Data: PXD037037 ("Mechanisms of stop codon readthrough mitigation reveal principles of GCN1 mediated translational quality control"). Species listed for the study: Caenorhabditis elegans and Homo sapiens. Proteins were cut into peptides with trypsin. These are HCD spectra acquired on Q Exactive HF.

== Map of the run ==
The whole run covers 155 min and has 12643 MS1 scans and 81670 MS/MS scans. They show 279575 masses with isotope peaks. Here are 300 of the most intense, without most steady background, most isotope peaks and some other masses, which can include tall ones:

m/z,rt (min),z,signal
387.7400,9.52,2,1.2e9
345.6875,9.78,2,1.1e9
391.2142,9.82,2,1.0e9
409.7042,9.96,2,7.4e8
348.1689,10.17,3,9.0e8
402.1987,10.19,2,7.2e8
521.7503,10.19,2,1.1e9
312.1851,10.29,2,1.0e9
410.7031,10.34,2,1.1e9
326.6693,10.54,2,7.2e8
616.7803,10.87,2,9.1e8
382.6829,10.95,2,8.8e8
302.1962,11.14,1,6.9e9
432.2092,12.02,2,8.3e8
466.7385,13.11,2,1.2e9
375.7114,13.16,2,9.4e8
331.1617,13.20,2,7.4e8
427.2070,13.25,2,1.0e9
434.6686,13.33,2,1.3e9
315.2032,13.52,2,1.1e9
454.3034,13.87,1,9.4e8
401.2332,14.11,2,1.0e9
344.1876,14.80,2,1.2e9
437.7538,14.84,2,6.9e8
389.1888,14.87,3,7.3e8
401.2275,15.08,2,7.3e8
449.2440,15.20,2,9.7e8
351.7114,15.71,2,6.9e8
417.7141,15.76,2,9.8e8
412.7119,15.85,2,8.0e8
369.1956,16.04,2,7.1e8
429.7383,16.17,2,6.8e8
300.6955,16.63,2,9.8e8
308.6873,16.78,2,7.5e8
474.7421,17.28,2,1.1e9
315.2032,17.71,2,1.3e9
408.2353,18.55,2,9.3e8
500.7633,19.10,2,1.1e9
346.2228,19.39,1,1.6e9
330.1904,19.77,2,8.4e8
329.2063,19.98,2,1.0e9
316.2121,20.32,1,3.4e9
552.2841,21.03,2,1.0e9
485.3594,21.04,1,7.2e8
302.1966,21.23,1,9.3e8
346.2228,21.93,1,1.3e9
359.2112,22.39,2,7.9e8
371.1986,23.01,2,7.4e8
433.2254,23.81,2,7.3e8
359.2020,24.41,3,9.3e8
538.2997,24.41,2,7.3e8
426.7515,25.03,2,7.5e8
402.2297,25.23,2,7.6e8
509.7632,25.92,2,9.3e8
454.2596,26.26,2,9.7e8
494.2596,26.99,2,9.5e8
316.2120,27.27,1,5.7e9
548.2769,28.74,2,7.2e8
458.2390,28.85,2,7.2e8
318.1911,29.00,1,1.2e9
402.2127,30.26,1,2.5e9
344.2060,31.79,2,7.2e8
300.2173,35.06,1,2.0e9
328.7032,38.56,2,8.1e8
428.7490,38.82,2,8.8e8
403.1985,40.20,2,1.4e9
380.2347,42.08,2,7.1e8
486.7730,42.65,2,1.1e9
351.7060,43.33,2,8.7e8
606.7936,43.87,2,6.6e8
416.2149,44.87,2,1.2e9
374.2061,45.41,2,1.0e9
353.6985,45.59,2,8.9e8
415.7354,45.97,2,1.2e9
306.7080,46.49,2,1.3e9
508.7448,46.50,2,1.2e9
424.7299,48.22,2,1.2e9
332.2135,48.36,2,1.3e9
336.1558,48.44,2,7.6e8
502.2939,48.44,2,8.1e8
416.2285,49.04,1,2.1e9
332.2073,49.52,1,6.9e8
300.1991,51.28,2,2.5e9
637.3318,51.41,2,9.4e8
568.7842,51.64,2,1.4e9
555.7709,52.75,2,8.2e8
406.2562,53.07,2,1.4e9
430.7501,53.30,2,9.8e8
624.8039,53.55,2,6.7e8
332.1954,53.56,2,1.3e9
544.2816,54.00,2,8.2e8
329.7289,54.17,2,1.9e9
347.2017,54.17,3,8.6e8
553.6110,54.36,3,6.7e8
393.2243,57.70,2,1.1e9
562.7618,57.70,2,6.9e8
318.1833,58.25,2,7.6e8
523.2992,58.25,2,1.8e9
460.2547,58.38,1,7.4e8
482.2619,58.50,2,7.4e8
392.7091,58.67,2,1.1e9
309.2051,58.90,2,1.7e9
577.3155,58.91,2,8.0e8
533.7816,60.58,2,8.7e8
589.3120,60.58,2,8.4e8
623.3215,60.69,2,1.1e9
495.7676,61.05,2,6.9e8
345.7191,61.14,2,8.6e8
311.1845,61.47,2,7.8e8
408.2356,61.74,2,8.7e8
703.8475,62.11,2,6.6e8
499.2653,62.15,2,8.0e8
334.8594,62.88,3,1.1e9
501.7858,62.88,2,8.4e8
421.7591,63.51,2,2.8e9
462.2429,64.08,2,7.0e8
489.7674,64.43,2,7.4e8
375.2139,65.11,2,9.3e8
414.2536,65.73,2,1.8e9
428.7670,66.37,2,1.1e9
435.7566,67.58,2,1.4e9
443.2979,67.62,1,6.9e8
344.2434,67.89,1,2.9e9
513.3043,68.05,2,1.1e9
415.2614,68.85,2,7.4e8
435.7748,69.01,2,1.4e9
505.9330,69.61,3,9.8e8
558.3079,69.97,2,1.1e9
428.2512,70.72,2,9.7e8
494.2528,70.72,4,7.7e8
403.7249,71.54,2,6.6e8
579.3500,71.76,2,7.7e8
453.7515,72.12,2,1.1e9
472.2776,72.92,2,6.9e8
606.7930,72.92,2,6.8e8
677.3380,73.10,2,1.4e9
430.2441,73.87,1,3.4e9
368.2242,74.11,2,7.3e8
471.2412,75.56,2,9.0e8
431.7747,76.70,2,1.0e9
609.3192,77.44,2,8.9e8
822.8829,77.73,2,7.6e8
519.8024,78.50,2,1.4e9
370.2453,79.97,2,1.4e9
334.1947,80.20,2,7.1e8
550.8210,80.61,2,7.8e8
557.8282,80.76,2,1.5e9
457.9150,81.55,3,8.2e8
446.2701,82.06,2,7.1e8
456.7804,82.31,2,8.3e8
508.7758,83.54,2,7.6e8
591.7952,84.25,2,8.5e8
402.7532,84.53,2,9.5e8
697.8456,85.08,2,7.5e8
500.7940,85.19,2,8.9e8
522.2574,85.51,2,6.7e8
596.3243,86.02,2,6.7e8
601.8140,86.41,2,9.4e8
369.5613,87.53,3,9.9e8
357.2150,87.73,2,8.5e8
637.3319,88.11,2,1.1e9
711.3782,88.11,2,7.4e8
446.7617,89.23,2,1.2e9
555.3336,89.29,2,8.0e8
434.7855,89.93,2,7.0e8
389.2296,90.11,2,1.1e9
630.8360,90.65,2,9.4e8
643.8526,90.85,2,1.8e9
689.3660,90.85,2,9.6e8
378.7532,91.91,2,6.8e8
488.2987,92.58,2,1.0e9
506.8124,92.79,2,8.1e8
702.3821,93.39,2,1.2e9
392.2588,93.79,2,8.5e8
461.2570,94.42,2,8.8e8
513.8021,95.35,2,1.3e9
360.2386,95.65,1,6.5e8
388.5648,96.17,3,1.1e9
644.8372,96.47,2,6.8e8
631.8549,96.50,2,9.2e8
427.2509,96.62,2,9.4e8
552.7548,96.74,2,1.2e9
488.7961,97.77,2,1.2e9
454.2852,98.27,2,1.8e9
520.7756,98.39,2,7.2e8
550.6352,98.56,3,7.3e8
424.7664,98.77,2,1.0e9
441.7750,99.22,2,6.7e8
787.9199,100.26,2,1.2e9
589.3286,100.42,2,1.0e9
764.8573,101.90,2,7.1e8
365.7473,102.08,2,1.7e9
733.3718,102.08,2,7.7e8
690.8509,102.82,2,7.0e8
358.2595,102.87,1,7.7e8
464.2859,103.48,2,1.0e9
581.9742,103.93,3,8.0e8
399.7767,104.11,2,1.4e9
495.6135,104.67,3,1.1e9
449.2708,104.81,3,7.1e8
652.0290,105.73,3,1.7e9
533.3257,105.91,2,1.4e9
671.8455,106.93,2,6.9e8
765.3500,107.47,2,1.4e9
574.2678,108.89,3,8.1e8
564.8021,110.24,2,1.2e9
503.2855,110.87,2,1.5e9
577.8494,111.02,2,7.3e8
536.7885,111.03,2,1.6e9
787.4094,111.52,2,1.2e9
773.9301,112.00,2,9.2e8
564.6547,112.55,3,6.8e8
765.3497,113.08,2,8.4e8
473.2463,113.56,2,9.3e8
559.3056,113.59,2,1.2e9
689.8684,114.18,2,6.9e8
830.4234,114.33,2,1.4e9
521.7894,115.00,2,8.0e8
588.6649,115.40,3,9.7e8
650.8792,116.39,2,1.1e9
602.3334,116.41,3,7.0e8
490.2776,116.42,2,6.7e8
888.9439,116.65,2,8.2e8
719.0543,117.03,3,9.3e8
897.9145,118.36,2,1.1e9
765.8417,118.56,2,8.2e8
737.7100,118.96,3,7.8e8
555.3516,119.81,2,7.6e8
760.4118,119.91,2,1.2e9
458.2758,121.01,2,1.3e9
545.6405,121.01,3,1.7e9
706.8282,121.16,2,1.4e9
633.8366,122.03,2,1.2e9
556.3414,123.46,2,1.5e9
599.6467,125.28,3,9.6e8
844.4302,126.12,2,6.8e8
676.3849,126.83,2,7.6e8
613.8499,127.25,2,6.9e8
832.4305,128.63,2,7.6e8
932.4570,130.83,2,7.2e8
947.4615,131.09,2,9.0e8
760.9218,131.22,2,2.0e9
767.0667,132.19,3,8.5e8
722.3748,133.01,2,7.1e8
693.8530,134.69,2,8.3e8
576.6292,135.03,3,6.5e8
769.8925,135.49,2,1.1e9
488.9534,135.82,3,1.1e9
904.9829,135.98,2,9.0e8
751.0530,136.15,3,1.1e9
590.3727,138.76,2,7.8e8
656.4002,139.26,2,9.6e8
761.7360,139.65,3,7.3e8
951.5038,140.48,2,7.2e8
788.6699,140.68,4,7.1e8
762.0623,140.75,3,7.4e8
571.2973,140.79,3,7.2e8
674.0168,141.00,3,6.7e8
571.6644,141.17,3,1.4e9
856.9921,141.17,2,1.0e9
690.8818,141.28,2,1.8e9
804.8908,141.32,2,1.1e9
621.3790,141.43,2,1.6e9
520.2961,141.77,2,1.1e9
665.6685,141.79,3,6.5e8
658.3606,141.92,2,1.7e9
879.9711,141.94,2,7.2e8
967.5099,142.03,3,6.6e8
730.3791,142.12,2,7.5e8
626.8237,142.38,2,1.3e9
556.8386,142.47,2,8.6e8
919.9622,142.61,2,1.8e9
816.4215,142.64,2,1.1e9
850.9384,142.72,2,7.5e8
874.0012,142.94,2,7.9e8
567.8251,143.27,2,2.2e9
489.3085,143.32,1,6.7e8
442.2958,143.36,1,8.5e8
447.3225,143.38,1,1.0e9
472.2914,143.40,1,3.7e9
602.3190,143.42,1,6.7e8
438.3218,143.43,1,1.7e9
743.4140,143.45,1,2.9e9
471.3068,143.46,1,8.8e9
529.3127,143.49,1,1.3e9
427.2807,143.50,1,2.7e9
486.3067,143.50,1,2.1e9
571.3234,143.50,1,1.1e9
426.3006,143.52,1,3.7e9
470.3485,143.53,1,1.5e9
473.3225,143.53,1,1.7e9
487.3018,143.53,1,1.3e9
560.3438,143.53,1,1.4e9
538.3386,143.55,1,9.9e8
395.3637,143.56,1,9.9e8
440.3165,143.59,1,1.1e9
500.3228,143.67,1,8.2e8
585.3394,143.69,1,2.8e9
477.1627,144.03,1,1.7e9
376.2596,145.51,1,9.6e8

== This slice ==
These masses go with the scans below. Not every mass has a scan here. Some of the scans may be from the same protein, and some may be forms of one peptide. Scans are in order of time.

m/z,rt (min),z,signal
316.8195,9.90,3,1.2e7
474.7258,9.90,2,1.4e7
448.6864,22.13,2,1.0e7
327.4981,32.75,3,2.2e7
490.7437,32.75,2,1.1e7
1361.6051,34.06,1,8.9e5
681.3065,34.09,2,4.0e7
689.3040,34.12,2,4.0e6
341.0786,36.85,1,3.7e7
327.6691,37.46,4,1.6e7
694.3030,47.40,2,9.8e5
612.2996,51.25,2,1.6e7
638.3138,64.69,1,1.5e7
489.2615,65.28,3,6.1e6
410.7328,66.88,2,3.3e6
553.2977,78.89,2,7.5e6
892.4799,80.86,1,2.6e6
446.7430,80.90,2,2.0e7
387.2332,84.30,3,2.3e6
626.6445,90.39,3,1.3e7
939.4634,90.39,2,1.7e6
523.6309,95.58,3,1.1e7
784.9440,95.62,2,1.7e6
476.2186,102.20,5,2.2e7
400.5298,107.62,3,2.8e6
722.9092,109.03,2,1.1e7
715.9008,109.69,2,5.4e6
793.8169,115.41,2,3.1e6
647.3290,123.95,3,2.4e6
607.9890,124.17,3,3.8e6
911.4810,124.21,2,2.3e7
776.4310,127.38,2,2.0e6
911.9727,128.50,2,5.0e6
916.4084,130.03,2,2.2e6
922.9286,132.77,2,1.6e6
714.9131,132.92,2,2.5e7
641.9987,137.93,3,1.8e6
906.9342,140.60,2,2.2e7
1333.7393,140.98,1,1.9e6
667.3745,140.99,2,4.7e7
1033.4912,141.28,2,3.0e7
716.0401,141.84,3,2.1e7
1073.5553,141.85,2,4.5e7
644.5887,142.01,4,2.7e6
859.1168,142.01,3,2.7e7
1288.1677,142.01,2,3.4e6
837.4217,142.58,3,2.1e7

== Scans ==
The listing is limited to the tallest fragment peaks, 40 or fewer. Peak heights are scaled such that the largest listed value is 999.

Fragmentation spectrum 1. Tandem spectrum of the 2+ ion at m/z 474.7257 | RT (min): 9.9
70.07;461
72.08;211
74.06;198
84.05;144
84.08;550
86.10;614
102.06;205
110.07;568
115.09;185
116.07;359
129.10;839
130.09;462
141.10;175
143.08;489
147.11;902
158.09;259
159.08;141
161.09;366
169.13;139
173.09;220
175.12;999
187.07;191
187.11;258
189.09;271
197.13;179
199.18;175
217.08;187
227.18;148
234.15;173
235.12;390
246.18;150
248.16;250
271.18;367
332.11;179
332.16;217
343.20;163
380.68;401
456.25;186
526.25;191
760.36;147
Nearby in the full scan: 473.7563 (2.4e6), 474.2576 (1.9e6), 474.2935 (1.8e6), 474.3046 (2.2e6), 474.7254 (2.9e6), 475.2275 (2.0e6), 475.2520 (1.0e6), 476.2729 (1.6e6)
Proposed peptides:
  STPHYTDK - 0.98
Fragment matches: {"70.07": "immonium P", "74.06": "immonium T", "84.08": "immonium K-NH3", "110.07": "immonium H", "129.10": "y1-H2O", "130.09": "y1-NH3", "147.11": "y1", "161.09": "a2", "189.09": "b2", "332.16": "y5^2", "380.68": "y6^2", "526.25": "y4", "760.36": "y6"}

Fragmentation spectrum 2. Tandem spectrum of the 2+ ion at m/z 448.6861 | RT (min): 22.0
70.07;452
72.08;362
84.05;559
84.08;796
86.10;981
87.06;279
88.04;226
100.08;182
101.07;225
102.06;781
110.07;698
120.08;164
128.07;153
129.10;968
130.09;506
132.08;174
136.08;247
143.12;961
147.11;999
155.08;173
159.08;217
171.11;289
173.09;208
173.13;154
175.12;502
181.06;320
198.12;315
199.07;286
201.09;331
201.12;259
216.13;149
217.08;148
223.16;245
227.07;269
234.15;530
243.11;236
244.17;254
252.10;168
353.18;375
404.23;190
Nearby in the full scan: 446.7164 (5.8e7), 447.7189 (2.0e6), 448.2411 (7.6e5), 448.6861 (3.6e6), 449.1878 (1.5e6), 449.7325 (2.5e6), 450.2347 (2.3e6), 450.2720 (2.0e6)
Proposed peptides:
  EDAEW[Dioxidation]SK - 0.40
  none of these - 0.60
Fragment matches: {"84.05": "immonium E-H2O", "84.08": "immonium K-NH3", "88.04": "immonium D", "102.06": "a1", "129.10": "y1-H2O", "130.09": "y1-NH3", "147.11": "y1", "216.13": "y2-H2O", "217.08": "a2", "227.07": "b2-H2O", "234.15": "y2"}

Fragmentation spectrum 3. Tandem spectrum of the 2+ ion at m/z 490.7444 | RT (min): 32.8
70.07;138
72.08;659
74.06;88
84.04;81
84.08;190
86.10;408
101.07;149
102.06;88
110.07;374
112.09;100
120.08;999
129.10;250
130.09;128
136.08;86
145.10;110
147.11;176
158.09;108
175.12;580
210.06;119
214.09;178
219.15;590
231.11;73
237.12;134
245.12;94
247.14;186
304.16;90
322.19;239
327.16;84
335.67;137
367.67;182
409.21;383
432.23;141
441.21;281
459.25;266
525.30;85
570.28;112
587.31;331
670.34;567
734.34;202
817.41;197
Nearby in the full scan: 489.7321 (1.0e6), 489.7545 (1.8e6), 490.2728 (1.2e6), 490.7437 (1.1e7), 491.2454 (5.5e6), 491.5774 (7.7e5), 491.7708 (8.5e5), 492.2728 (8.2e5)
Proposed peptides:
  VFM[Oxidation]QHFR - 0.99
Fragment matches: {"72.08": "immonium V", "84.04": "immonium Q-NH3", "101.07": "immonium Q", "110.07": "immonium H", "112.09": "immonium R-NH3", "120.08": "immonium F", "158.09": "y1-NH3", "175.12": "y1", "219.15": "a2", "247.14": "b2", "322.19": "y2", "335.67": "y5-CH4SO^2", "367.67": "y5^2", "409.21": "y6-CH4SO^2", "441.21": "y6^2", "459.25": "y3", "570.28": "y4-NH3", "587.31": "y4", "670.34": "y5-CH4SO", "734.34": "y5", "817.41": "y6-CH4SO"}

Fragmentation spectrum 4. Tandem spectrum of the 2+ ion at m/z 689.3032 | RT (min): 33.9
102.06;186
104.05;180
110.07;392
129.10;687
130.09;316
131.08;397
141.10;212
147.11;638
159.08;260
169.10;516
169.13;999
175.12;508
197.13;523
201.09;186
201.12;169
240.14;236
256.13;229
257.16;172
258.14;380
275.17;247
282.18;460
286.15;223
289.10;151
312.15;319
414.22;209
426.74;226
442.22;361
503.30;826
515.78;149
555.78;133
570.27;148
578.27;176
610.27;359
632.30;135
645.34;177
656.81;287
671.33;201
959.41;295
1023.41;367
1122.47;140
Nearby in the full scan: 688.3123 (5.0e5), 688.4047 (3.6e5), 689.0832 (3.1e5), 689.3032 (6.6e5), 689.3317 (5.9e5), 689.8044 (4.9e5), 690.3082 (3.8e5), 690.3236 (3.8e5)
Proposed peptides:
  SAPVDEM[Oxidation]NQDQK - 0.99
Fragment matches: {"102.06": "immonium E", "104.05": "immonium M", "129.10": "y1-H2O", "130.09": "y1-NH3", "131.08": "a2", "147.11": "y1", "159.08": "b2", "256.13": "b3", "257.16": "y2-H2O", "258.14": "y2-NH3", "275.17": "y2", "312.15": "internal PVD", "578.27": "y10-CH4SO^2", "610.27": "y10^2", "632.30": "y5", "959.41": "y8-CH4SO", "1023.41": "y8", "1122.47": "y9"}

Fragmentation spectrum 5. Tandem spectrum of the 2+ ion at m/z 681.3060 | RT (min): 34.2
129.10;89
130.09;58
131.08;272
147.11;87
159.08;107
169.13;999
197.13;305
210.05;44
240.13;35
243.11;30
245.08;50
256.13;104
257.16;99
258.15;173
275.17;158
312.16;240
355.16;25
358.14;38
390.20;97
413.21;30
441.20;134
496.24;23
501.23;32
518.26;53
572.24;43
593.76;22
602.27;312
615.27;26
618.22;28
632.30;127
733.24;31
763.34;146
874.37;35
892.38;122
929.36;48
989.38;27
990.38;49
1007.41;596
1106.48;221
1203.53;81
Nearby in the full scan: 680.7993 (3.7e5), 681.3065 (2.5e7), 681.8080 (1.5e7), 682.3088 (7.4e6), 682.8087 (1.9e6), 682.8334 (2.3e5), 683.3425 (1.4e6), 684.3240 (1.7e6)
Relative to scan 4, this peptide measures about 15.99 Da lighter. The peaks in common include scan 4's b2, b3, y1, y2 and y5. Moved by the same mass, divided by the ion's charge: that scan's y8 to 1007.41, y9 to 1106.48, y10^2 to 602.27.
Proposed peptides:
  SAPVDEMNQDQK - 0.99
Fragment matches: {"129.10": "y1-H2O", "130.09": "y1-NH3", "131.08": "a2", "147.11": "y1", "159.08": "b2", "169.13": "internal PV-CO", "197.13": "internal PV", "243.11": "internal NQ", "245.08": "internal DE", "256.13": "b3", "257.16": "y2-H2O", "258.15": "y2-NH3", "275.17": "y2", "312.16": "internal PVD", "358.14": "internal NQD", "390.20": "y3", "441.20": "internal PVDE", "501.23": "y4-NH3", "518.26": "y4", "572.24": "internal PVDEM", "593.76": "y10-NH3^2", "602.27": "y10^2", "615.27": "y5-NH3", "632.30": "y5", "763.34": "y6", "874.37": "y7-H2O", "892.38": "y7", "990.38": "y8-NH3", "1007.41": "y8", "1106.48": "y9", "1203.53": "y10"}

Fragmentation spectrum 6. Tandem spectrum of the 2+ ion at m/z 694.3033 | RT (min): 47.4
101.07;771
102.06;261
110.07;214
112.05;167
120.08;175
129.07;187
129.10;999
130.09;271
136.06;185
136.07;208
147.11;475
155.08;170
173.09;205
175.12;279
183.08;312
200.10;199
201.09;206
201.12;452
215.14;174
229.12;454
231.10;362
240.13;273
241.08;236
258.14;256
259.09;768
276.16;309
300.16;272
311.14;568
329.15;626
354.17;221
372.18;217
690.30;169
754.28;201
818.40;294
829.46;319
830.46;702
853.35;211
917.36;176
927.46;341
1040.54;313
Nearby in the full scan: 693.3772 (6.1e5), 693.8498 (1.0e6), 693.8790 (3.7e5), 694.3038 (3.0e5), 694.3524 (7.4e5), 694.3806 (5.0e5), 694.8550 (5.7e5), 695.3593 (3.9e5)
Proposed peptides:
  EEIVYSM[Oxidation]EN[Deamidated]EK - 0.95
Fragment matches: {"102.06": "a1", "129.10": "y1-H2O", "130.09": "y1-NH3", "136.07": "immonium Y", "147.11": "y1", "231.10": "a2", "241.08": "b2-H2O", "258.14": "y2-H2O", "259.09": "b2", "276.16": "y2", "354.17": "b3-H2O", "372.18": "b3", "690.30": "y6-CH4SO", "853.35": "y7-CH4SO", "917.36": "y7"}

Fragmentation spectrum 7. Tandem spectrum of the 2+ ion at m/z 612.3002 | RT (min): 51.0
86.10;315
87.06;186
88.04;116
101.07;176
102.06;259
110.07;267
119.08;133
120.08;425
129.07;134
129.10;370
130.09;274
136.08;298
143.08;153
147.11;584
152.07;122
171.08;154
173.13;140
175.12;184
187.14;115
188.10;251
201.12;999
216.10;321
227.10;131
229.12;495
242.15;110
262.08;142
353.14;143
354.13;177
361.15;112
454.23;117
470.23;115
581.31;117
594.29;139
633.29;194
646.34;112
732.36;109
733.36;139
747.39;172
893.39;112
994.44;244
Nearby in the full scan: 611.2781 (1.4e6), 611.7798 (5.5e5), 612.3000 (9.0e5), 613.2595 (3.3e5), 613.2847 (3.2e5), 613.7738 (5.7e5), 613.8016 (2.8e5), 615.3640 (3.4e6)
Proposed peptides:
  NTNFTEEQIK - 0.90
Fragment matches: {"86.10": "immonium L/I", "87.06": "a1", "101.07": "immonium Q", "102.06": "immonium E", "120.08": "immonium F", "129.10": "y1-H2O", "130.09": "y1-NH3", "147.11": "y1", "188.10": "a2", "216.10": "b2", "646.34": "y5", "747.39": "y6"}

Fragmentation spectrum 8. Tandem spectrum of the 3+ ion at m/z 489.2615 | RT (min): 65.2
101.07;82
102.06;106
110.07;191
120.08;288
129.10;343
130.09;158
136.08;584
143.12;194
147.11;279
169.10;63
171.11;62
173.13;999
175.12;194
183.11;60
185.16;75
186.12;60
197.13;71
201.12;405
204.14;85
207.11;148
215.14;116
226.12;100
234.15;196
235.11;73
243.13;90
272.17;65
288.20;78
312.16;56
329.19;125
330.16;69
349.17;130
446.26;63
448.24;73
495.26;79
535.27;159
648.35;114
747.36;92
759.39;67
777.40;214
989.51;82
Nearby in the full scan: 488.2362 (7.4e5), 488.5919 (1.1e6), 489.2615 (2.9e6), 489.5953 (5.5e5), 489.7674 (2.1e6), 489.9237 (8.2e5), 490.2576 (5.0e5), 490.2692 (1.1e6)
Proposed peptides:
  LSLYGK[Carbamidomethyl]QSDELR - 0.40
  none of these - 0.60
Fragment matches: {"101.07": "immonium Q", "102.06": "immonium E", "136.08": "immonium Y", "173.13": "a2", "175.12": "y1", "183.11": "b2-H2O", "201.12": "b2", "288.20": "y2", "495.26": "y8^2", "747.36": "y6"}

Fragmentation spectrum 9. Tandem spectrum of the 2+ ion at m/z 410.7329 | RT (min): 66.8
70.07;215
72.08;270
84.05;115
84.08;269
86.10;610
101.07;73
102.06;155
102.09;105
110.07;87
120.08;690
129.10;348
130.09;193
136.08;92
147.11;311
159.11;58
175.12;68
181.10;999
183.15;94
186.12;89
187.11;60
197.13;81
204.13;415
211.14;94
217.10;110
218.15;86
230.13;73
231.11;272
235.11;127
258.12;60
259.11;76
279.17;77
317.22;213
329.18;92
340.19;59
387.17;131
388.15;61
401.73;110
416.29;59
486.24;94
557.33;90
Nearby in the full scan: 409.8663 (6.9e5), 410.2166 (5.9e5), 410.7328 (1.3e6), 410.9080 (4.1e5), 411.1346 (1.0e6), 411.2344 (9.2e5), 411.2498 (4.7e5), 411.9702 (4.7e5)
Proposed peptides:
  QFEVLGK - 0.85
  none of these - 0.15
Fragment matches: {"72.08": "immonium V", "84.05": "immonium E-H2O", "84.08": "immonium K-NH3", "86.10": "immonium L/I", "101.07": "a1", "102.06": "immonium E", "120.08": "immonium F", "129.10": "y1-H2O", "130.09": "y1-NH3", "147.11": "y1", "186.12": "y2-H2O", "187.11": "y2-NH3", "204.13": "y2", "258.12": "b2-H2O", "259.11": "b2-NH3", "317.22": "y3", "387.17": "b3-H2O", "388.15": "b3-NH3", "401.73": "precursor-H2O^2", "416.29": "y4", "486.24": "b4-H2O"}

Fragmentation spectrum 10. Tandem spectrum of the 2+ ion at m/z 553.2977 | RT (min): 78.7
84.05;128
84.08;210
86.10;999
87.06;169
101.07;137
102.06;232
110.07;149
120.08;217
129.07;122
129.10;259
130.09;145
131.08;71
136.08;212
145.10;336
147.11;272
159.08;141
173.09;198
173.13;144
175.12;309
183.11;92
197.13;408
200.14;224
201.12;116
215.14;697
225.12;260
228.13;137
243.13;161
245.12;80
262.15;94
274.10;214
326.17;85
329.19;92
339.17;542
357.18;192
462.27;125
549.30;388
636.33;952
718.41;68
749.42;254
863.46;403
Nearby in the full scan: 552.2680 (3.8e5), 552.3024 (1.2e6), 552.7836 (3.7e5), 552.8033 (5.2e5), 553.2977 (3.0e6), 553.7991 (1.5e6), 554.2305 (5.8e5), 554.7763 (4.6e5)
Proposed peptides:
  ELNLSSSLSR - 0.99
Fragment matches: {"84.05": "immonium E-H2O", "86.10": "immonium L/I", "87.06": "immonium N", "102.06": "a1", "173.13": "internal LS-CO", "175.12": "y1", "183.11": "internal LS-H2O", "200.14": "internal LN-CO", "201.12": "internal LS", "215.14": "a2", "225.12": "b2-H2O", "228.13": "internal LN", "243.13": "b2", "245.12": "y2-NH3", "262.15": "y2", "339.17": "b3-H2O", "357.18": "b3", "462.27": "y4", "549.30": "y5", "636.33": "y6", "749.42": "y7", "863.46": "y8"}

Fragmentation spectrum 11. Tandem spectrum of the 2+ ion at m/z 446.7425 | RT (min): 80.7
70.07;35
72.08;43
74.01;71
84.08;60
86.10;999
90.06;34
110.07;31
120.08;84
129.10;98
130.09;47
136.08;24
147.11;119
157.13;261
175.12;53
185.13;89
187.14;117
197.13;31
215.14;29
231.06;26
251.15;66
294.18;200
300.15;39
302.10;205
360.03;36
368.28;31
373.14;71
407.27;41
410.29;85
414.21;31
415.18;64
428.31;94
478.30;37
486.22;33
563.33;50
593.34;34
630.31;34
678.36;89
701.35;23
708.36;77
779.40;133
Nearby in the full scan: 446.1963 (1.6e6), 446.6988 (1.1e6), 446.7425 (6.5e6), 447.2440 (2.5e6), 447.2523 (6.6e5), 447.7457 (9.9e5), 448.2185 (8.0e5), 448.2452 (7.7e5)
Proposed peptides:
  LADDALFK - 0.99
Fragment matches: {"84.08": "immonium K-NH3", "86.10": "immonium L/I", "120.08": "immonium F", "129.10": "y1-H2O", "130.09": "y1-NH3", "147.11": "y1", "157.13": "a2", "185.13": "b2", "231.06": "internal DD", "294.18": "y2", "300.15": "b3", "302.10": "internal ADD", "373.14": "internal ADDA", "407.27": "y3", "415.18": "b4", "478.30": "y4", "486.22": "b5", "593.34": "y5", "708.36": "y6", "779.40": "y7"}

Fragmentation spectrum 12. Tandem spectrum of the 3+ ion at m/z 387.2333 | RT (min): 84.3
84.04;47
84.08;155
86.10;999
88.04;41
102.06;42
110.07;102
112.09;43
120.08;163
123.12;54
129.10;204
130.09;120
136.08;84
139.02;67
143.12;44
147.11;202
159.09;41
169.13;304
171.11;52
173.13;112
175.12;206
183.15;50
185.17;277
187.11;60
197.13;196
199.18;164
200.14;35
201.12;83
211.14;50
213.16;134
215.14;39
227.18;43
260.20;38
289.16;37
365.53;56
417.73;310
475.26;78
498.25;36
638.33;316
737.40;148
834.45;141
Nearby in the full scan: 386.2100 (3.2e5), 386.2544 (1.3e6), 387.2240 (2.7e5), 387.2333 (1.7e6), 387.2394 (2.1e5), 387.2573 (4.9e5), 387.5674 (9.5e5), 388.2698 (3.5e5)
Proposed peptides:
  VLLPVYK[Carboxymethyl]NR - 0.75
  none of these - 0.25
Fragment matches: {"86.10": "immonium L/I", "112.09": "immonium R-NH3", "136.08": "immonium Y", "169.13": "internal PV-CO", "175.12": "y1", "183.15": "internal LP-CO", "185.17": "a2", "197.13": "internal PV", "199.18": "internal LL-CO", "211.14": "internal LP", "213.16": "b2", "227.18": "internal LL", "289.16": "y2", "417.73": "y6^2", "475.26": "y3", "638.33": "y4", "737.40": "y5", "834.45": "y6"}

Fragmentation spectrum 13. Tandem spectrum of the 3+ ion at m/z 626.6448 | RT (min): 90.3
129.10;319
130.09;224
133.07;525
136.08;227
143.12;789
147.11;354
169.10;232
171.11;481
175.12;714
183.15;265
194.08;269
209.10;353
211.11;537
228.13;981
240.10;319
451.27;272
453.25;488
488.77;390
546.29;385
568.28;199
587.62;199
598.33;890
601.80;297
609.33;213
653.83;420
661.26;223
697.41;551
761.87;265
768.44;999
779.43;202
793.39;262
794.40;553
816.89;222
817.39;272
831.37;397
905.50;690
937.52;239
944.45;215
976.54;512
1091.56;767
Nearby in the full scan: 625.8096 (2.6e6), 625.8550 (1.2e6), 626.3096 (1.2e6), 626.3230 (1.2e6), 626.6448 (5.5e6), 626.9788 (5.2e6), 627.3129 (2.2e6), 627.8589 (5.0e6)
Proposed peptides:
  VQQTDSQN[Deamidated]AHAVFYLR - 0.99
Fragment matches: {"136.08": "immonium Y", "143.12": "internal AV-CO", "171.11": "internal AV", "175.12": "y1", "209.10": "internal AH", "211.11": "b2-NH3", "228.13": "b2", "451.27": "y3", "453.25": "y7^2", "488.77": "y8^2", "546.29": "y9^2", "598.33": "y4", "601.80": "y10-NH3^2", "653.83": "y11^2", "697.41": "y5", "761.87": "y13^2", "768.44": "y6", "816.89": "y14-H2O^2", "817.39": "y14-NH3^2", "905.50": "y7", "976.54": "y8", "1091.56": "y9"}

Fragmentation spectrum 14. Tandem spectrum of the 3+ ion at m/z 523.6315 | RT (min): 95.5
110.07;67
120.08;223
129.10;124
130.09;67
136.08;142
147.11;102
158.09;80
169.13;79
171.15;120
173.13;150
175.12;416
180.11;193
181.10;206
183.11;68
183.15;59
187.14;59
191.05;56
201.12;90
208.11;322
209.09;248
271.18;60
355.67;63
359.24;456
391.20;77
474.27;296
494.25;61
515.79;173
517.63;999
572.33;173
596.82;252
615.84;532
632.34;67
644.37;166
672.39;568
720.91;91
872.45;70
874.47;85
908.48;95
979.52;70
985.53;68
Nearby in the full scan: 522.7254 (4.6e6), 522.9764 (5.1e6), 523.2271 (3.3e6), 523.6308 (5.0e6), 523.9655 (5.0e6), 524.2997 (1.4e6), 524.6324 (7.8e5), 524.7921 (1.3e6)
Proposed peptides:
  QPLSIRTEAVDALR - 0.99
Fragment matches: {"158.09": "y1-NH3", "173.13": "internal LS-CO", "175.12": "y1", "183.11": "internal LS-H2O", "201.12": "internal LS", "208.11": "b2-H2O", "209.09": "b2-NH3", "271.18": "y2-NH3", "359.24": "y3", "474.27": "y4", "515.79": "y9^2", "517.63": "precursor-H2O^3", "572.33": "y10^2", "596.82": "b11-H2O^2", "615.84": "y11^2", "632.34": "b12-H2O^2", "644.37": "y6", "672.39": "y12^2", "720.91": "y13^2", "908.48": "b8-NH3", "979.52": "b9-NH3"}

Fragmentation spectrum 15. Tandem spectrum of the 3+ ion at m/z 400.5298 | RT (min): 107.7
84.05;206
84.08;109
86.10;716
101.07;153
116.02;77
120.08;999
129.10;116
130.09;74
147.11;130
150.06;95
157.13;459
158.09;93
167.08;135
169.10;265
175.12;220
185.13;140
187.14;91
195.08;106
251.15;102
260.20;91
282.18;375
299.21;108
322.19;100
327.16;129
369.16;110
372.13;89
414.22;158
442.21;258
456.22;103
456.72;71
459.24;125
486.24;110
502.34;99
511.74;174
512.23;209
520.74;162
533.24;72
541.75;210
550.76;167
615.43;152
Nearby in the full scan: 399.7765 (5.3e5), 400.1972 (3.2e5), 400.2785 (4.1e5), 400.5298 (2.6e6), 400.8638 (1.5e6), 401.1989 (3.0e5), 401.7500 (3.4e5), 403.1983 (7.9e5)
Proposed peptides:
  VEQLQEIFR, carrying a calcium ion in place of two protons (+37.947 Da) at an undetermined site - 0.90
Fragment matches: {"84.05": "immonium E-H2O", "86.10": "immonium L/I", "101.07": "immonium Q", "120.08": "immonium F", "158.09": "y1-NH3", "175.12": "y1", "322.19": "y2", "486.24": "y7^2", "541.75": "y8-H2O^2", "550.76": "y8^2"}

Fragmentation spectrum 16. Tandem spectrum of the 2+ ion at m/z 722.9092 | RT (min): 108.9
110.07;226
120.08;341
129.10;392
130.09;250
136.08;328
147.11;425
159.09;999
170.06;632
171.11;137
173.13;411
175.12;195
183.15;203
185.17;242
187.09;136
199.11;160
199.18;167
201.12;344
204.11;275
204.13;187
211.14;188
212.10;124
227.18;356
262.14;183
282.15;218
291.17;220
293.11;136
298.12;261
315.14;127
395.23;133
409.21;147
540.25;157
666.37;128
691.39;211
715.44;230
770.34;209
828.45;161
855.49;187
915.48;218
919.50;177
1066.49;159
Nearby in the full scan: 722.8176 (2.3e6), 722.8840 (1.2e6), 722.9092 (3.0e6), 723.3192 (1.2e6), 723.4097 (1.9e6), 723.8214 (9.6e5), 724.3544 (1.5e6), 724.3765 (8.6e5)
Proposed peptides:
  IPTTIGM[Oxidation]PLTISGK - 0.99
Fragment matches: {"129.10": "y1-H2O", "130.09": "y1-NH3", "147.11": "y1", "183.15": "a2", "204.13": "y2", "211.14": "b2", "291.17": "y3", "395.23": "b4-H2O", "666.37": "y13^2", "715.44": "y7", "855.49": "y9-CH4SO", "919.50": "y9"}

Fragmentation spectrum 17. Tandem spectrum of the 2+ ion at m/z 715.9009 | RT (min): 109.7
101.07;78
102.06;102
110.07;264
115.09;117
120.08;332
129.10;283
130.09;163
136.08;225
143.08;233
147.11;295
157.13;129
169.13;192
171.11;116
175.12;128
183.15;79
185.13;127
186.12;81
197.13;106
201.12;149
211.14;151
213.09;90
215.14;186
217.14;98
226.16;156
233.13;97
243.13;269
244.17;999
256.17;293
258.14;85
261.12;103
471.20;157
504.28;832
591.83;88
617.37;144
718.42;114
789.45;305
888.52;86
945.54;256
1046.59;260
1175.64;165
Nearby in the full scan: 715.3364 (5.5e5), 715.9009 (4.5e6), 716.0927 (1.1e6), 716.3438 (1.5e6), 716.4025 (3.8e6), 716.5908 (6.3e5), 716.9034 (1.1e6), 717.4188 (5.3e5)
Proposed peptides: no peptide assigned

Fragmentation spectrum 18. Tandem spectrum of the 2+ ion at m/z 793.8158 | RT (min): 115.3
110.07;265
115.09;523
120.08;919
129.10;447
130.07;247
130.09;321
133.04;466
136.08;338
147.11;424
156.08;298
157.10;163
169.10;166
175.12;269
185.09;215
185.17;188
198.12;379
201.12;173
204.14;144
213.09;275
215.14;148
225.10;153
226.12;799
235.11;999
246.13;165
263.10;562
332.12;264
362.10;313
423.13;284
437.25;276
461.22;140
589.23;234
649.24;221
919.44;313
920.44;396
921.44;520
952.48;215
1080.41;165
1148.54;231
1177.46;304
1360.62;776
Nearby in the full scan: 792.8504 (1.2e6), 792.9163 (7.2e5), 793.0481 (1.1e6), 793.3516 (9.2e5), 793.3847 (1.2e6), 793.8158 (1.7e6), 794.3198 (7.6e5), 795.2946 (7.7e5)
Proposed peptides:
  DFFPSGSAEGFC[Carbamidomethyl]EH - 0.80
  none of these - 0.20
Fragment matches: {"110.07": "immonium H", "120.08": "immonium F", "133.04": "immonium C(cam)", "156.08": "y1", "235.11": "a2", "263.10": "b2", "589.23": "y11^2", "649.24": "y5", "1080.41": "y10", "1177.46": "y11"}

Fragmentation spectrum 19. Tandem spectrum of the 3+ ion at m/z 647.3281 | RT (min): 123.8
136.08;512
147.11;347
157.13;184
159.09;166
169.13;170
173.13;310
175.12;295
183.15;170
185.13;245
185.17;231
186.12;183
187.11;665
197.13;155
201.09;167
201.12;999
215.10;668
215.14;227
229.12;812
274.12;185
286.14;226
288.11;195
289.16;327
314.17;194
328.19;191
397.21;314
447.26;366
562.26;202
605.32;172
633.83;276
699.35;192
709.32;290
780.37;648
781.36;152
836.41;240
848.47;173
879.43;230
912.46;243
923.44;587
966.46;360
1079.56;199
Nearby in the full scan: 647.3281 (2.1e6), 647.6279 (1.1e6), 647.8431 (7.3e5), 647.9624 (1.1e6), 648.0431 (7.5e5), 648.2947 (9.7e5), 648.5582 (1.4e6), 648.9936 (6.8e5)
Proposed peptides:
  VELAEMGPSISFEVM[Oxidation]RK picked at isotope +1 - 0.85
  none of these - 0.15
Fragment matches: {"147.11": "y1", "201.12": "a2", "229.12": "b2", "314.17": "internal ELA", "605.32": "y10^2", "633.83": "y11^2", "699.35": "y12^2", "848.47": "y7-CH4SO", "912.46": "y7"}

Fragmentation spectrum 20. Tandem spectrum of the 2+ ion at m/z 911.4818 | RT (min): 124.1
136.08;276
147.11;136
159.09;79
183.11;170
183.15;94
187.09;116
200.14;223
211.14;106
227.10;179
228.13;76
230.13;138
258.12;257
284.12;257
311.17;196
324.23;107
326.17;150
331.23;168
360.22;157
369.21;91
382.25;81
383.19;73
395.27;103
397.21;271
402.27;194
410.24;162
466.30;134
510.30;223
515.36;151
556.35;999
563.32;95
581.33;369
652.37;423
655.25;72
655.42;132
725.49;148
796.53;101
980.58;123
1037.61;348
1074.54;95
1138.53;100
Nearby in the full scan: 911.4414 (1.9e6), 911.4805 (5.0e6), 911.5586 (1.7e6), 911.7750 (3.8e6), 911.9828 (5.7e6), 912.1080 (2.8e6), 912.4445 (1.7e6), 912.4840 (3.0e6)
Proposed peptides:
  AWENGNIGPEVVPVNVK - 0.90
Fragment matches: {"147.11": "y1", "159.09": "immonium W", "200.14": "internal NI-CO", "227.10": "internal PE", "228.13": "internal NI", "230.13": "a2", "258.12": "b2", "284.12": "internal GPE", "311.17": "internal PVN", "326.17": "internal PEV", "360.22": "y3", "383.19": "internal GPEV", "395.27": "internal VVPV", "397.21": "internal IGPE", "410.24": "internal VPVN", "510.30": "y10-H2O^2", "556.35": "y5", "652.37": "y13-H2O^2", "655.25": "b6-NH3", "655.42": "y6", "980.58": "y9", "1037.61": "y10"}

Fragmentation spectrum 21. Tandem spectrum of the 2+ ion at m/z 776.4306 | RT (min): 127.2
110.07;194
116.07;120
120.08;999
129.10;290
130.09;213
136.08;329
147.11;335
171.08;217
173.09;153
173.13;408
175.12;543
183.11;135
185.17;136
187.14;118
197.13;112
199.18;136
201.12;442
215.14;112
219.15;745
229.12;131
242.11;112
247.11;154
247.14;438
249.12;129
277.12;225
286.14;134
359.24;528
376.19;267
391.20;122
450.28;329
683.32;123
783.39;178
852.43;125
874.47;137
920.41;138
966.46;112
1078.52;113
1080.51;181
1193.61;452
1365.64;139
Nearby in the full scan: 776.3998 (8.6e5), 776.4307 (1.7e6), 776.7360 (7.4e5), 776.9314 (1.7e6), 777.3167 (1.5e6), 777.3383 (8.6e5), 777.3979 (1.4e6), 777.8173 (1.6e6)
Proposed peptides:
  [Gln->pyro-Glu]-QPLSIRTEAVDALR - 0.60
  none of these - 0.40
Fragment matches: {"175.12": "y1", "359.24": "y3", "391.20": "b4-H2O", "874.47": "y8", "1193.61": "b11"}

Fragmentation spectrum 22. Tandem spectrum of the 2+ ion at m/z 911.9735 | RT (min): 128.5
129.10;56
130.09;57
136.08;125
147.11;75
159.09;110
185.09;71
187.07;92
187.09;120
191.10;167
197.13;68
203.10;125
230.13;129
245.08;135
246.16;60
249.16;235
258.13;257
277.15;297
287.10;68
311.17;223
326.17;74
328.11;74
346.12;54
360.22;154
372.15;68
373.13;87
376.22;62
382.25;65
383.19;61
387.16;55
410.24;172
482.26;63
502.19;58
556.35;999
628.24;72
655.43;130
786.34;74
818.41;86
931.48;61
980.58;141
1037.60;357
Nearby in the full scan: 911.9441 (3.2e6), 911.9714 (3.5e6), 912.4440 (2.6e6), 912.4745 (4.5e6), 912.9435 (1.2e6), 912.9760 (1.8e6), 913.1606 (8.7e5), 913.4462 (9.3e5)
Against scan 20, this peptide measures about 0.98 Da heavier. Shared peaks include that scan's b2, y1, y3, y5, y9 and y10.
Proposed peptides:
  AWEN[Deamidated]GNIGPEVVPVNVK - 0.95
Fragment matches: {"129.10": "y1-H2O", "130.09": "y1-NH3", "147.11": "y1", "159.09": "immonium W", "197.13": "internal VP", "230.13": "a2", "245.08": "internal EN[Deamidated]", "258.13": "b2", "287.10": "internal N[Deamidated]GN", "311.17": "internal PVN", "326.17": "internal PEV", "360.22": "y3", "383.19": "internal GPEV", "387.16": "b3", "410.24": "internal VPVN", "502.19": "b4", "556.35": "y5", "786.34": "b7", "980.58": "y9", "1037.60": "y10"}

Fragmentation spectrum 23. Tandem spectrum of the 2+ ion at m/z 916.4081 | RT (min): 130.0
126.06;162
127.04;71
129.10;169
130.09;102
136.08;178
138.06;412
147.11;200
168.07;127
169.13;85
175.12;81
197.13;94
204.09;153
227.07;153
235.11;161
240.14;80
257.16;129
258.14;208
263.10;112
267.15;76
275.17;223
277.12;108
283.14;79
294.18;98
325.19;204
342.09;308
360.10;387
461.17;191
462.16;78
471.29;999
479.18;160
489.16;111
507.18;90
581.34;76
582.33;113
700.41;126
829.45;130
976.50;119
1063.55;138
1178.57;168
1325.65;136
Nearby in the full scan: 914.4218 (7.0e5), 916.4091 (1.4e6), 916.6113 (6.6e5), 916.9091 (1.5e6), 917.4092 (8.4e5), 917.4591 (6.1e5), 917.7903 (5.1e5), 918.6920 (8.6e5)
Proposed peptides:
  EDDFFDSFETQPVQK - 0.99
Fragment matches: {"129.10": "y1-H2O", "130.09": "y1-NH3", "147.11": "y1", "169.13": "internal PV-CO", "197.13": "internal PV", "227.07": "b2-H2O", "235.11": "internal SF", "257.16": "y2-H2O", "258.14": "y2-NH3", "263.10": "internal DF", "275.17": "y2", "277.12": "internal FE", "325.19": "internal QPV", "342.09": "b3-H2O", "360.10": "b3", "471.29": "y4", "479.18": "a4", "489.16": "b4-H2O", "507.18": "b4", "582.33": "y5-NH3", "700.41": "y6", "829.45": "y7", "976.50": "y8", "1063.55": "y9", "1178.57": "y10", "1325.65": "y11"}

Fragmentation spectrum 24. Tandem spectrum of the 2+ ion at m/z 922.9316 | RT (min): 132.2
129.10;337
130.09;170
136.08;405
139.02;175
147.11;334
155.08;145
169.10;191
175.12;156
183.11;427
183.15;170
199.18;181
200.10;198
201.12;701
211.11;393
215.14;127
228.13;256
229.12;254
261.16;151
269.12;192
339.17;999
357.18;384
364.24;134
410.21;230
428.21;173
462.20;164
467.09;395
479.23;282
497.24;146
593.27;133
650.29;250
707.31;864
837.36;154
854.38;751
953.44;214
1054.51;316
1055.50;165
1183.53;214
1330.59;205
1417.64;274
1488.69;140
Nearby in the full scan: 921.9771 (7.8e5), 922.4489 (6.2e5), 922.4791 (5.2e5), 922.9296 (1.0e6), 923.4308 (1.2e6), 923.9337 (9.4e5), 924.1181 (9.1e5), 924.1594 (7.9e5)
Proposed peptides:
  EVQASFETVFGGNW[Dioxidation]NK - 0.90
Fragment matches: {"129.10": "y1-H2O", "130.09": "y1-NH3", "147.11": "y1", "200.10": "internal QA", "201.12": "a2", "211.11": "b2-H2O", "228.13": "internal VQ", "229.12": "b2", "261.16": "y2", "339.17": "b3-H2O", "357.18": "b3", "410.21": "b4-H2O", "428.21": "b4", "462.20": "y3-NH3", "479.23": "y3", "497.24": "b5-H2O", "593.27": "y4", "650.29": "y5", "707.31": "y6", "837.36": "y7-NH3", "854.38": "y7", "953.44": "y8", "1054.51": "y9", "1183.53": "y10", "1330.59": "y11", "1417.64": "y12", "1488.69": "y13"}

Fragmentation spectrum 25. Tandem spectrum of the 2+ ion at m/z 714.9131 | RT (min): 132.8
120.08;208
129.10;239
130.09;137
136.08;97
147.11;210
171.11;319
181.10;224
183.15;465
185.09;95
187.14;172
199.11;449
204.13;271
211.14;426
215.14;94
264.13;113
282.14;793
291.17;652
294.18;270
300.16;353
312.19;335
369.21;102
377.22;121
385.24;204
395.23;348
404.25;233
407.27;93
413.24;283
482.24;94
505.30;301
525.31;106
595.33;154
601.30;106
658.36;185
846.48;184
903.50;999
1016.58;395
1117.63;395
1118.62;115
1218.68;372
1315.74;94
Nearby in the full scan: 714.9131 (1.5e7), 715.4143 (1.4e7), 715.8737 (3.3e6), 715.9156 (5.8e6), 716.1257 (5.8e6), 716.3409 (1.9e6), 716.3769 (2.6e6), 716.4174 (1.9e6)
Against scan 16, the neutral mass is about 15.99 Da lighter. Recurring here: scan 16's b2, y1, y2 and y3. Moved by the same mass, divided by the ion's charge: scan 16's y9 to 903.50, y13^2 to 658.36.
Proposed peptides:
  IPTTIGMPLTISGK - 0.99
Fragment matches: {"129.10": "y1-H2O", "130.09": "y1-NH3", "147.11": "y1", "171.11": "internal IG", "181.10": "internal PT-H2O", "183.15": "a2", "187.14": "internal TI-CO", "199.11": "internal PT", "204.13": "y2", "211.14": "b2", "215.14": "internal TI", "282.14": "internal PTT-H2O", "291.17": "y3", "294.18": "b3-H2O", "300.16": "internal PTT", "312.19": "b3", "385.24": "a4", "395.23": "b4-H2O", "404.25": "y4", "413.24": "b4", "505.30": "y5", "601.30": "internal PTTIGM", "658.36": "y13^2", "846.48": "y8", "903.50": "y9", "1016.58": "y10", "1117.63": "y11", "1218.68": "y12", "1315.74": "y13"}

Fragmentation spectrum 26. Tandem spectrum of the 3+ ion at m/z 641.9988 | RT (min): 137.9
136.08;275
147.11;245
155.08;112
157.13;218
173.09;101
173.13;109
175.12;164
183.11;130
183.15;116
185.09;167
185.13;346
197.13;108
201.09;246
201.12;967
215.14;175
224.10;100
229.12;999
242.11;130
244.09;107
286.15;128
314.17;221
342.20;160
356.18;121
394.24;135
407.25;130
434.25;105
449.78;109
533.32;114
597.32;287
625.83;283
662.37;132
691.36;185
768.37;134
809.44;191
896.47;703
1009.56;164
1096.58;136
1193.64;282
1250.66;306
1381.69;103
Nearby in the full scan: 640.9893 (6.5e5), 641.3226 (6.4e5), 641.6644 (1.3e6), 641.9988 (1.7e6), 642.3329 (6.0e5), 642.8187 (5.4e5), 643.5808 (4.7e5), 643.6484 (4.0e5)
Proposed peptides:
  VELAEMGPSISFEVMRK picked at isotope +1 - 0.99
Fragment matches: {"147.11": "y1", "155.08": "internal GP", "157.13": "internal LA-CO", "173.09": "internal AE-CO", "185.09": "internal PS", "185.13": "internal LA", "201.09": "internal AE", "201.12": "a2", "224.10": "internal GPS-H2O", "229.12": "b2", "242.11": "internal GPS", "314.17": "internal ELA", "342.20": "b3", "434.25": "y3", "533.32": "y4", "597.32": "y10^2", "625.83": "y11^2", "662.37": "y5", "691.36": "y12^2", "809.44": "y6", "896.47": "y7", "1009.56": "y8", "1096.58": "y9", "1193.64": "y10", "1250.66": "y11", "1381.69": "y12"}

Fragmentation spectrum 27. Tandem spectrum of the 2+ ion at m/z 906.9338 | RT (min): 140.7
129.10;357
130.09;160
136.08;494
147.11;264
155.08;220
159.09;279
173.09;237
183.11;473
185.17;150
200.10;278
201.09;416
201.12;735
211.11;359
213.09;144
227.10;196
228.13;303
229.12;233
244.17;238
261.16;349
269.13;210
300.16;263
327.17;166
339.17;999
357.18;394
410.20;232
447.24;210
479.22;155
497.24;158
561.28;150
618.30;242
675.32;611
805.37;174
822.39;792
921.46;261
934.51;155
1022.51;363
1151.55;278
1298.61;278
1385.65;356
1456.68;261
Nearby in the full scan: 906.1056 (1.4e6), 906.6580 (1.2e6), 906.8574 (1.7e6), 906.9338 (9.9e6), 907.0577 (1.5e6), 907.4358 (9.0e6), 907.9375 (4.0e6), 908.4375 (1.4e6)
Compared with scan 24, the neutral mass is about 32.00 Da lighter. The peaks in common include that scan's b2, b3, y1 and y2. Moved by the same mass: that scan's y4 to 561.28, y5 to 618.30, y6 to 675.32, y7 to 822.39, y8 to 921.46.
Proposed peptides:
  EVQASFETVFGGNWNK - 0.99
Fragment matches: {"129.10": "y1-H2O", "130.09": "y1-NH3", "147.11": "y1", "159.09": "immonium W", "200.10": "internal QA", "201.12": "a2", "211.11": "b2-H2O", "228.13": "internal VQ", "229.12": "b2", "261.16": "y2", "339.17": "b3-H2O", "357.18": "b3", "410.20": "b4-H2O", "497.24": "b5-H2O", "561.28": "y4", "618.30": "y5", "675.32": "y6", "805.37": "y7-NH3", "822.39": "y7", "921.46": "y8", "1022.51": "y9", "1151.55": "y10", "1298.61": "y11", "1385.65": "y12", "1456.68": "y13"}

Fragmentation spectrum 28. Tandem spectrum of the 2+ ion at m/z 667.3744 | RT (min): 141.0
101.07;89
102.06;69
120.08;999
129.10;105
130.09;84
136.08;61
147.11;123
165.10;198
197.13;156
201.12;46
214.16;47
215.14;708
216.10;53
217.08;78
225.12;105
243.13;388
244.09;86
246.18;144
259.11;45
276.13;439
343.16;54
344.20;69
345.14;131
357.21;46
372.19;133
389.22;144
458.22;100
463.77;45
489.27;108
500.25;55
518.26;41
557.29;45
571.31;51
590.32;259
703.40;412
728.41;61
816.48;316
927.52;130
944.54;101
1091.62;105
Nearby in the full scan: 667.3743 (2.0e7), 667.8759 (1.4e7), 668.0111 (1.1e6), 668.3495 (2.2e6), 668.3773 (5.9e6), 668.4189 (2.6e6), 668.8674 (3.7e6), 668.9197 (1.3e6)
Proposed peptides:
  ELFQILTNEVK - 0.99
Fragment matches: {"101.07": "immonium Q", "102.06": "a1", "120.08": "immonium F", "129.10": "y1-H2O", "130.09": "y1-NH3", "147.11": "y1", "215.14": "a2", "216.10": "internal TN", "225.12": "b2-H2O", "243.13": "b2", "244.09": "internal NE", "246.18": "y2", "276.13": "internal FQ", "343.16": "internal NEV", "345.14": "internal TNE", "357.21": "y3-H2O", "372.19": "b3-H2O", "389.22": "internal LFQ", "458.22": "internal LTNE", "463.77": "y8-H2O^2", "489.27": "y4", "500.25": "b4-H2O", "518.26": "b4", "590.32": "y5", "703.40": "y6", "816.48": "y7", "927.52": "y8-NH3", "944.54": "y8"}

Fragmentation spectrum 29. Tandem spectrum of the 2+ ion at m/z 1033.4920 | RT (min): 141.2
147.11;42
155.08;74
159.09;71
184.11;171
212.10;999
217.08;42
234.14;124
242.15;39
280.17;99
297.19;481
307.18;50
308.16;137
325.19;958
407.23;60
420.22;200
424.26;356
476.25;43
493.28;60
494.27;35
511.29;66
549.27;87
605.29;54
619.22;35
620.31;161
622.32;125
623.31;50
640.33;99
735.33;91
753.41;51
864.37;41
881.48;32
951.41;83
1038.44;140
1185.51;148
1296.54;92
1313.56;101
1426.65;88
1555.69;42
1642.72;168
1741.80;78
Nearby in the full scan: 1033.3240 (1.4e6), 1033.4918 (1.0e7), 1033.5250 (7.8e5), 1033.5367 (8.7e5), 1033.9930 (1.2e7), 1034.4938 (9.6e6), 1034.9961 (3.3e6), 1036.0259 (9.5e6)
Proposed peptides:
  [Delta:H(2)C(2)]-NGLISEIQFSSEDAEWSK - 0.80
  none of these - 0.20
Fragment matches: {"147.11": "y1", "159.09": "immonium W", "217.08": "internal SE", "234.14": "y2", "242.15": "internal IQ", "407.23": "b4-NH3", "420.22": "y3", "424.26": "b4", "476.25": "internal IQFS", "493.28": "b5-H2O", "494.27": "b5-NH3", "511.29": "b5", "549.27": "y4", "620.31": "y5", "622.32": "b6-H2O", "623.31": "b6-NH3", "640.33": "b6", "735.33": "y6", "753.41": "b7", "864.37": "y7", "951.41": "y8", "1038.44": "y9", "1185.51": "y10", "1296.54": "y11-NH3", "1313.56": "y11", "1426.65": "y12", "1555.69": "y13", "1642.72": "y14"}

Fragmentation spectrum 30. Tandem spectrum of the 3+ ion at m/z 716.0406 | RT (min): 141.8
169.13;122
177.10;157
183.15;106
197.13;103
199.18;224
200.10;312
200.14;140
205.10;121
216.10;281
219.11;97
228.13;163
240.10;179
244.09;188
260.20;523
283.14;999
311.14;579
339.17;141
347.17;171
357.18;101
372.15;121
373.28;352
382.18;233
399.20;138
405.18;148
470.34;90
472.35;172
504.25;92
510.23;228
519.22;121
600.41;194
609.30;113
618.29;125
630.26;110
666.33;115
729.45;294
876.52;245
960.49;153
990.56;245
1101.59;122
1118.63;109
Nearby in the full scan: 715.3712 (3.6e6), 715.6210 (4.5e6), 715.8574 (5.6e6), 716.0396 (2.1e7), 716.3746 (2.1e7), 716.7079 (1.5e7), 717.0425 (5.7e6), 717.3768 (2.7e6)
Proposed peptides:
  YFAQVGFSQQNFEQVILK - 0.99
Fragment matches: {"177.10": "internal GF-CO", "200.10": "internal AQ", "200.14": "internal QV-CO", "205.10": "internal GF", "216.10": "internal SQ", "219.11": "internal FA", "228.13": "internal QV", "260.20": "y2", "283.14": "a2", "311.14": "b2", "339.17": "internal EQV-H2O", "347.17": "internal FAQ", "357.18": "internal EQV", "373.28": "y3", "382.18": "b3", "405.18": "internal FEQ", "472.35": "y4", "504.25": "internal FEQV", "510.23": "b4", "519.22": "internal QNFE", "600.41": "y5", "609.30": "b5", "666.33": "b6", "729.45": "y6", "876.52": "y7", "990.56": "y8", "1101.59": "y9-NH3", "1118.63": "y9"}

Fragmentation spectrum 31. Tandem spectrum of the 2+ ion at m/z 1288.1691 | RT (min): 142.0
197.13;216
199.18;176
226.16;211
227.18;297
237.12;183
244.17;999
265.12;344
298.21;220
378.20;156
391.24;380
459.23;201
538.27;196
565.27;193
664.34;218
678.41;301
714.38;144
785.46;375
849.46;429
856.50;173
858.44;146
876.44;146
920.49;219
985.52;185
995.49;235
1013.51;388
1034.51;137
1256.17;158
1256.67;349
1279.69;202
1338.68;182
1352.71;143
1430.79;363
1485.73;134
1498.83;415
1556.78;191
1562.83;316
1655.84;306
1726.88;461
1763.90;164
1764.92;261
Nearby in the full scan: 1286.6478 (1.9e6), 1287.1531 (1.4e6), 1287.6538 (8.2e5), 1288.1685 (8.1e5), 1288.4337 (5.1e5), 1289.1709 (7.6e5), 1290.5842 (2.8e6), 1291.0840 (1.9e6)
Proposed peptides:
  ILAYGDAATHPLDFAVAPTLM[Oxidation]FPK - 0.99
Fragment matches: {"199.18": "a2", "226.16": "y2-H2O", "227.18": "b2", "244.17": "y2", "298.21": "b3", "391.24": "y3", "459.23": "internal PTLM[Oxidation]", "538.27": "y4", "785.46": "y7-CH4SO", "849.46": "y7", "856.50": "y8-CH4SO", "858.44": "b9-H2O", "876.44": "b9", "920.49": "y8", "985.52": "a10", "995.49": "b10-H2O", "1013.51": "b10", "1256.17": "precursor-CH4SO^2", "1256.67": "precursor-CH4SO^2 iso1", "1338.68": "b13", "1352.71": "y12", "1485.73": "b14", "1498.83": "y14-CH4SO", "1556.78": "b15", "1562.83": "y14", "1655.84": "b16", "1726.88": "b17"}

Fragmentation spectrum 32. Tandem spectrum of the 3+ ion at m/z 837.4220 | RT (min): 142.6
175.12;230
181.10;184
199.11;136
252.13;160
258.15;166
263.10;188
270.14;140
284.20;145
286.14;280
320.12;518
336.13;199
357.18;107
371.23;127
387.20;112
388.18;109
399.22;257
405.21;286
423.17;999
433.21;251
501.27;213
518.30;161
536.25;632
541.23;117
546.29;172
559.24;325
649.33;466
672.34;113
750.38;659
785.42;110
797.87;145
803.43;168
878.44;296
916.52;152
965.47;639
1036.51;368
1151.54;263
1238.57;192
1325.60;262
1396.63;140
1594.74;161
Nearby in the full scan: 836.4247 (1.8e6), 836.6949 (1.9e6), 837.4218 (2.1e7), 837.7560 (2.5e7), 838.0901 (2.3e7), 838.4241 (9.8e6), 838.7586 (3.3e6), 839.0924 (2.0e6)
Proposed peptides: unknown

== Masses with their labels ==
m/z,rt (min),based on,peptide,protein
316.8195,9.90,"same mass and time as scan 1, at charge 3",STPHYTDK,C18B2.3
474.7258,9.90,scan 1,STPHYTDK,C18B2.3
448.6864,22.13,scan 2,EDAEW[Dioxidation]SK (only a guess),"vit-5 (or a close relative), if the peptide is right"
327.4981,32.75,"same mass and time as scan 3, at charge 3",VFM[Oxidation]QHFR,vit-5 (or a close relative)
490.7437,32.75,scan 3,VFM[Oxidation]QHFR,vit-5 (or a close relative)
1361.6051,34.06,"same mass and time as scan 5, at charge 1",SAPVDEMNQDQK,vit-5
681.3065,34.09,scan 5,SAPVDEMNQDQK,vit-5
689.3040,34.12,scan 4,SAPVDEM[Oxidation]NQDQK,vit-5
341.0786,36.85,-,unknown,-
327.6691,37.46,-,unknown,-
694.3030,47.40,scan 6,EEIVYSM[Oxidation]EN[Deamidated]EK,vit-5 (or a close relative)
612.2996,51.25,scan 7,NTNFTEEQIK,ncs-2
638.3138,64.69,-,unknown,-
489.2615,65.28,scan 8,LSLYGK[Carbamidomethyl]QSDELR (only a guess),"vit-5 (or a close relative), if the peptide is right"
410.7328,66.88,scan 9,QFEVLGK,prx-19
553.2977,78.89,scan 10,ELNLSSSLSR,C18B2.3
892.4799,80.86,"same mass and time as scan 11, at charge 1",LADDALFK,Y54E10A.10
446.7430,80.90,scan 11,LADDALFK,Y54E10A.10
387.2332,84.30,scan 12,VLLPVYK[Carboxymethyl]NR (uncertain),"vit-5 (or a close relative), if the peptide is right"
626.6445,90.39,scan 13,VQQTDSQN[Deamidated]AHAVFYLR,vit-5 (or a close relative)
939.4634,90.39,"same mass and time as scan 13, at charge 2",VQQTDSQN[Deamidated]AHAVFYLR,vit-5 (or a close relative)
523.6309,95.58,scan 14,QPLSIRTEAVDALR,vit-5 (or a close relative)
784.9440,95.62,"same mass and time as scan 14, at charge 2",QPLSIRTEAVDALR,vit-5 (or a close relative)
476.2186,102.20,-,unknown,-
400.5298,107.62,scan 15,"VEQLQEIFR plus a calcium ion in place of two protons (+37.947 Da), site not determined",vit-5
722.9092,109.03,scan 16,IPTTIGM[Oxidation]PLTISGK,vit-5 (or a close relative)
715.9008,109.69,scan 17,unknown,-
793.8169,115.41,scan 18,DFFPSGSAEGFC[Carbamidomethyl]EH (uncertain),"ncs-2, if the peptide is right"
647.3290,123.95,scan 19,VELAEMGPSISFEVM[Oxidation]RK picked at isotope +1,Y54E10A.10
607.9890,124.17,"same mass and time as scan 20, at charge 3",AWENGNIGPEVVPVNVK,kat-1
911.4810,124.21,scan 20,AWENGNIGPEVVPVNVK,kat-1
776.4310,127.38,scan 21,[Gln->pyro-Glu]-QPLSIRTEAVDALR (uncertain),"vit-5 (or a close relative), if the peptide is right"
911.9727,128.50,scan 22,AWEN[Deamidated]GNIGPEVVPVNVK,kat-1
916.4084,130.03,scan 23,EDDFFDSFETQPVQK,F07F6.4
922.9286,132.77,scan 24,EVQASFETVFGGNW[Dioxidation]NK,vit-5 (or a close relative)
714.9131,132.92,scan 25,IPTTIGMPLTISGK,vit-5 (or a close relative)
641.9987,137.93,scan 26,VELAEMGPSISFEVMRK picked at isotope +1,Y54E10A.10
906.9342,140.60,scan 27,EVQASFETVFGGNWNK,vit-5 (or a close relative)
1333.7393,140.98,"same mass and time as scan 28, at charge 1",ELFQILTNEVK,ncs-2
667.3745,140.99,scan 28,ELFQILTNEVK,ncs-2
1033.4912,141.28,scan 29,[Delta:H(2)C(2)]-NGLISEIQFSSEDAEWSK (uncertain),"vit-5, if the peptide is right"
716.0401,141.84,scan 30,YFAQVGFSQQNFEQVILK,vit-5 (or a close relative)
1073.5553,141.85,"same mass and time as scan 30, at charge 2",YFAQVGFSQQNFEQVILK,vit-5 (or a close relative)
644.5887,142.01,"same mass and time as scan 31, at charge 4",ILAYGDAATHPLDFAVAPTLM[Oxidation]FPK,kat-1
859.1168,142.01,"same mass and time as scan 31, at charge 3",ILAYGDAATHPLDFAVAPTLM[Oxidation]FPK,kat-1
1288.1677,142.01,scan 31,ILAYGDAATHPLDFAVAPTLM[Oxidation]FPK,kat-1
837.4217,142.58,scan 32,unknown,-

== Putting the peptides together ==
- Scans 1 and 10: 2 peptides of Uncharacterized protein (C18B2.3, Q18074). These scans cover residues 92-99 and 210-219 of its 236 residues.
- Scans 3, 4, 5, 6, 13, 14, 15, 16, 24, 25, 27 and 30: 9 peptides of Vitellogenin-5 (vit-5, P06125). These scans cover residues 149-160, 294-304, 330-338, 493-499, 535-548, 684-717, 757-772 and 831-844 of its 1603 residues. 7 of the peptides could also come from a close relative. Scans 2, 8, 12, 21 and 29 may belong here too.
- Scans 7 and 28: 2 peptides of Neuronal calcium sensor 2 (ncs-2, P36609). These scans cover residues 21-30 and 179-189 of its 190 residues. Scan 18 may belong here too.
- Scans 11, 19 and 26: 2 peptides of Ribosome production factor 2 homolog (Y54E10A.10, Q9N3F0). These scans cover residues 210-226 and 228-235 of its 297 residues.
- Scans 20, 22 and 31: 2 peptides of Acetyl-CoA acetyltransferase homolog, mitochondrial (kat-1, Q22100). These scans cover residues 207-223 and 292-315 of its 407 residues.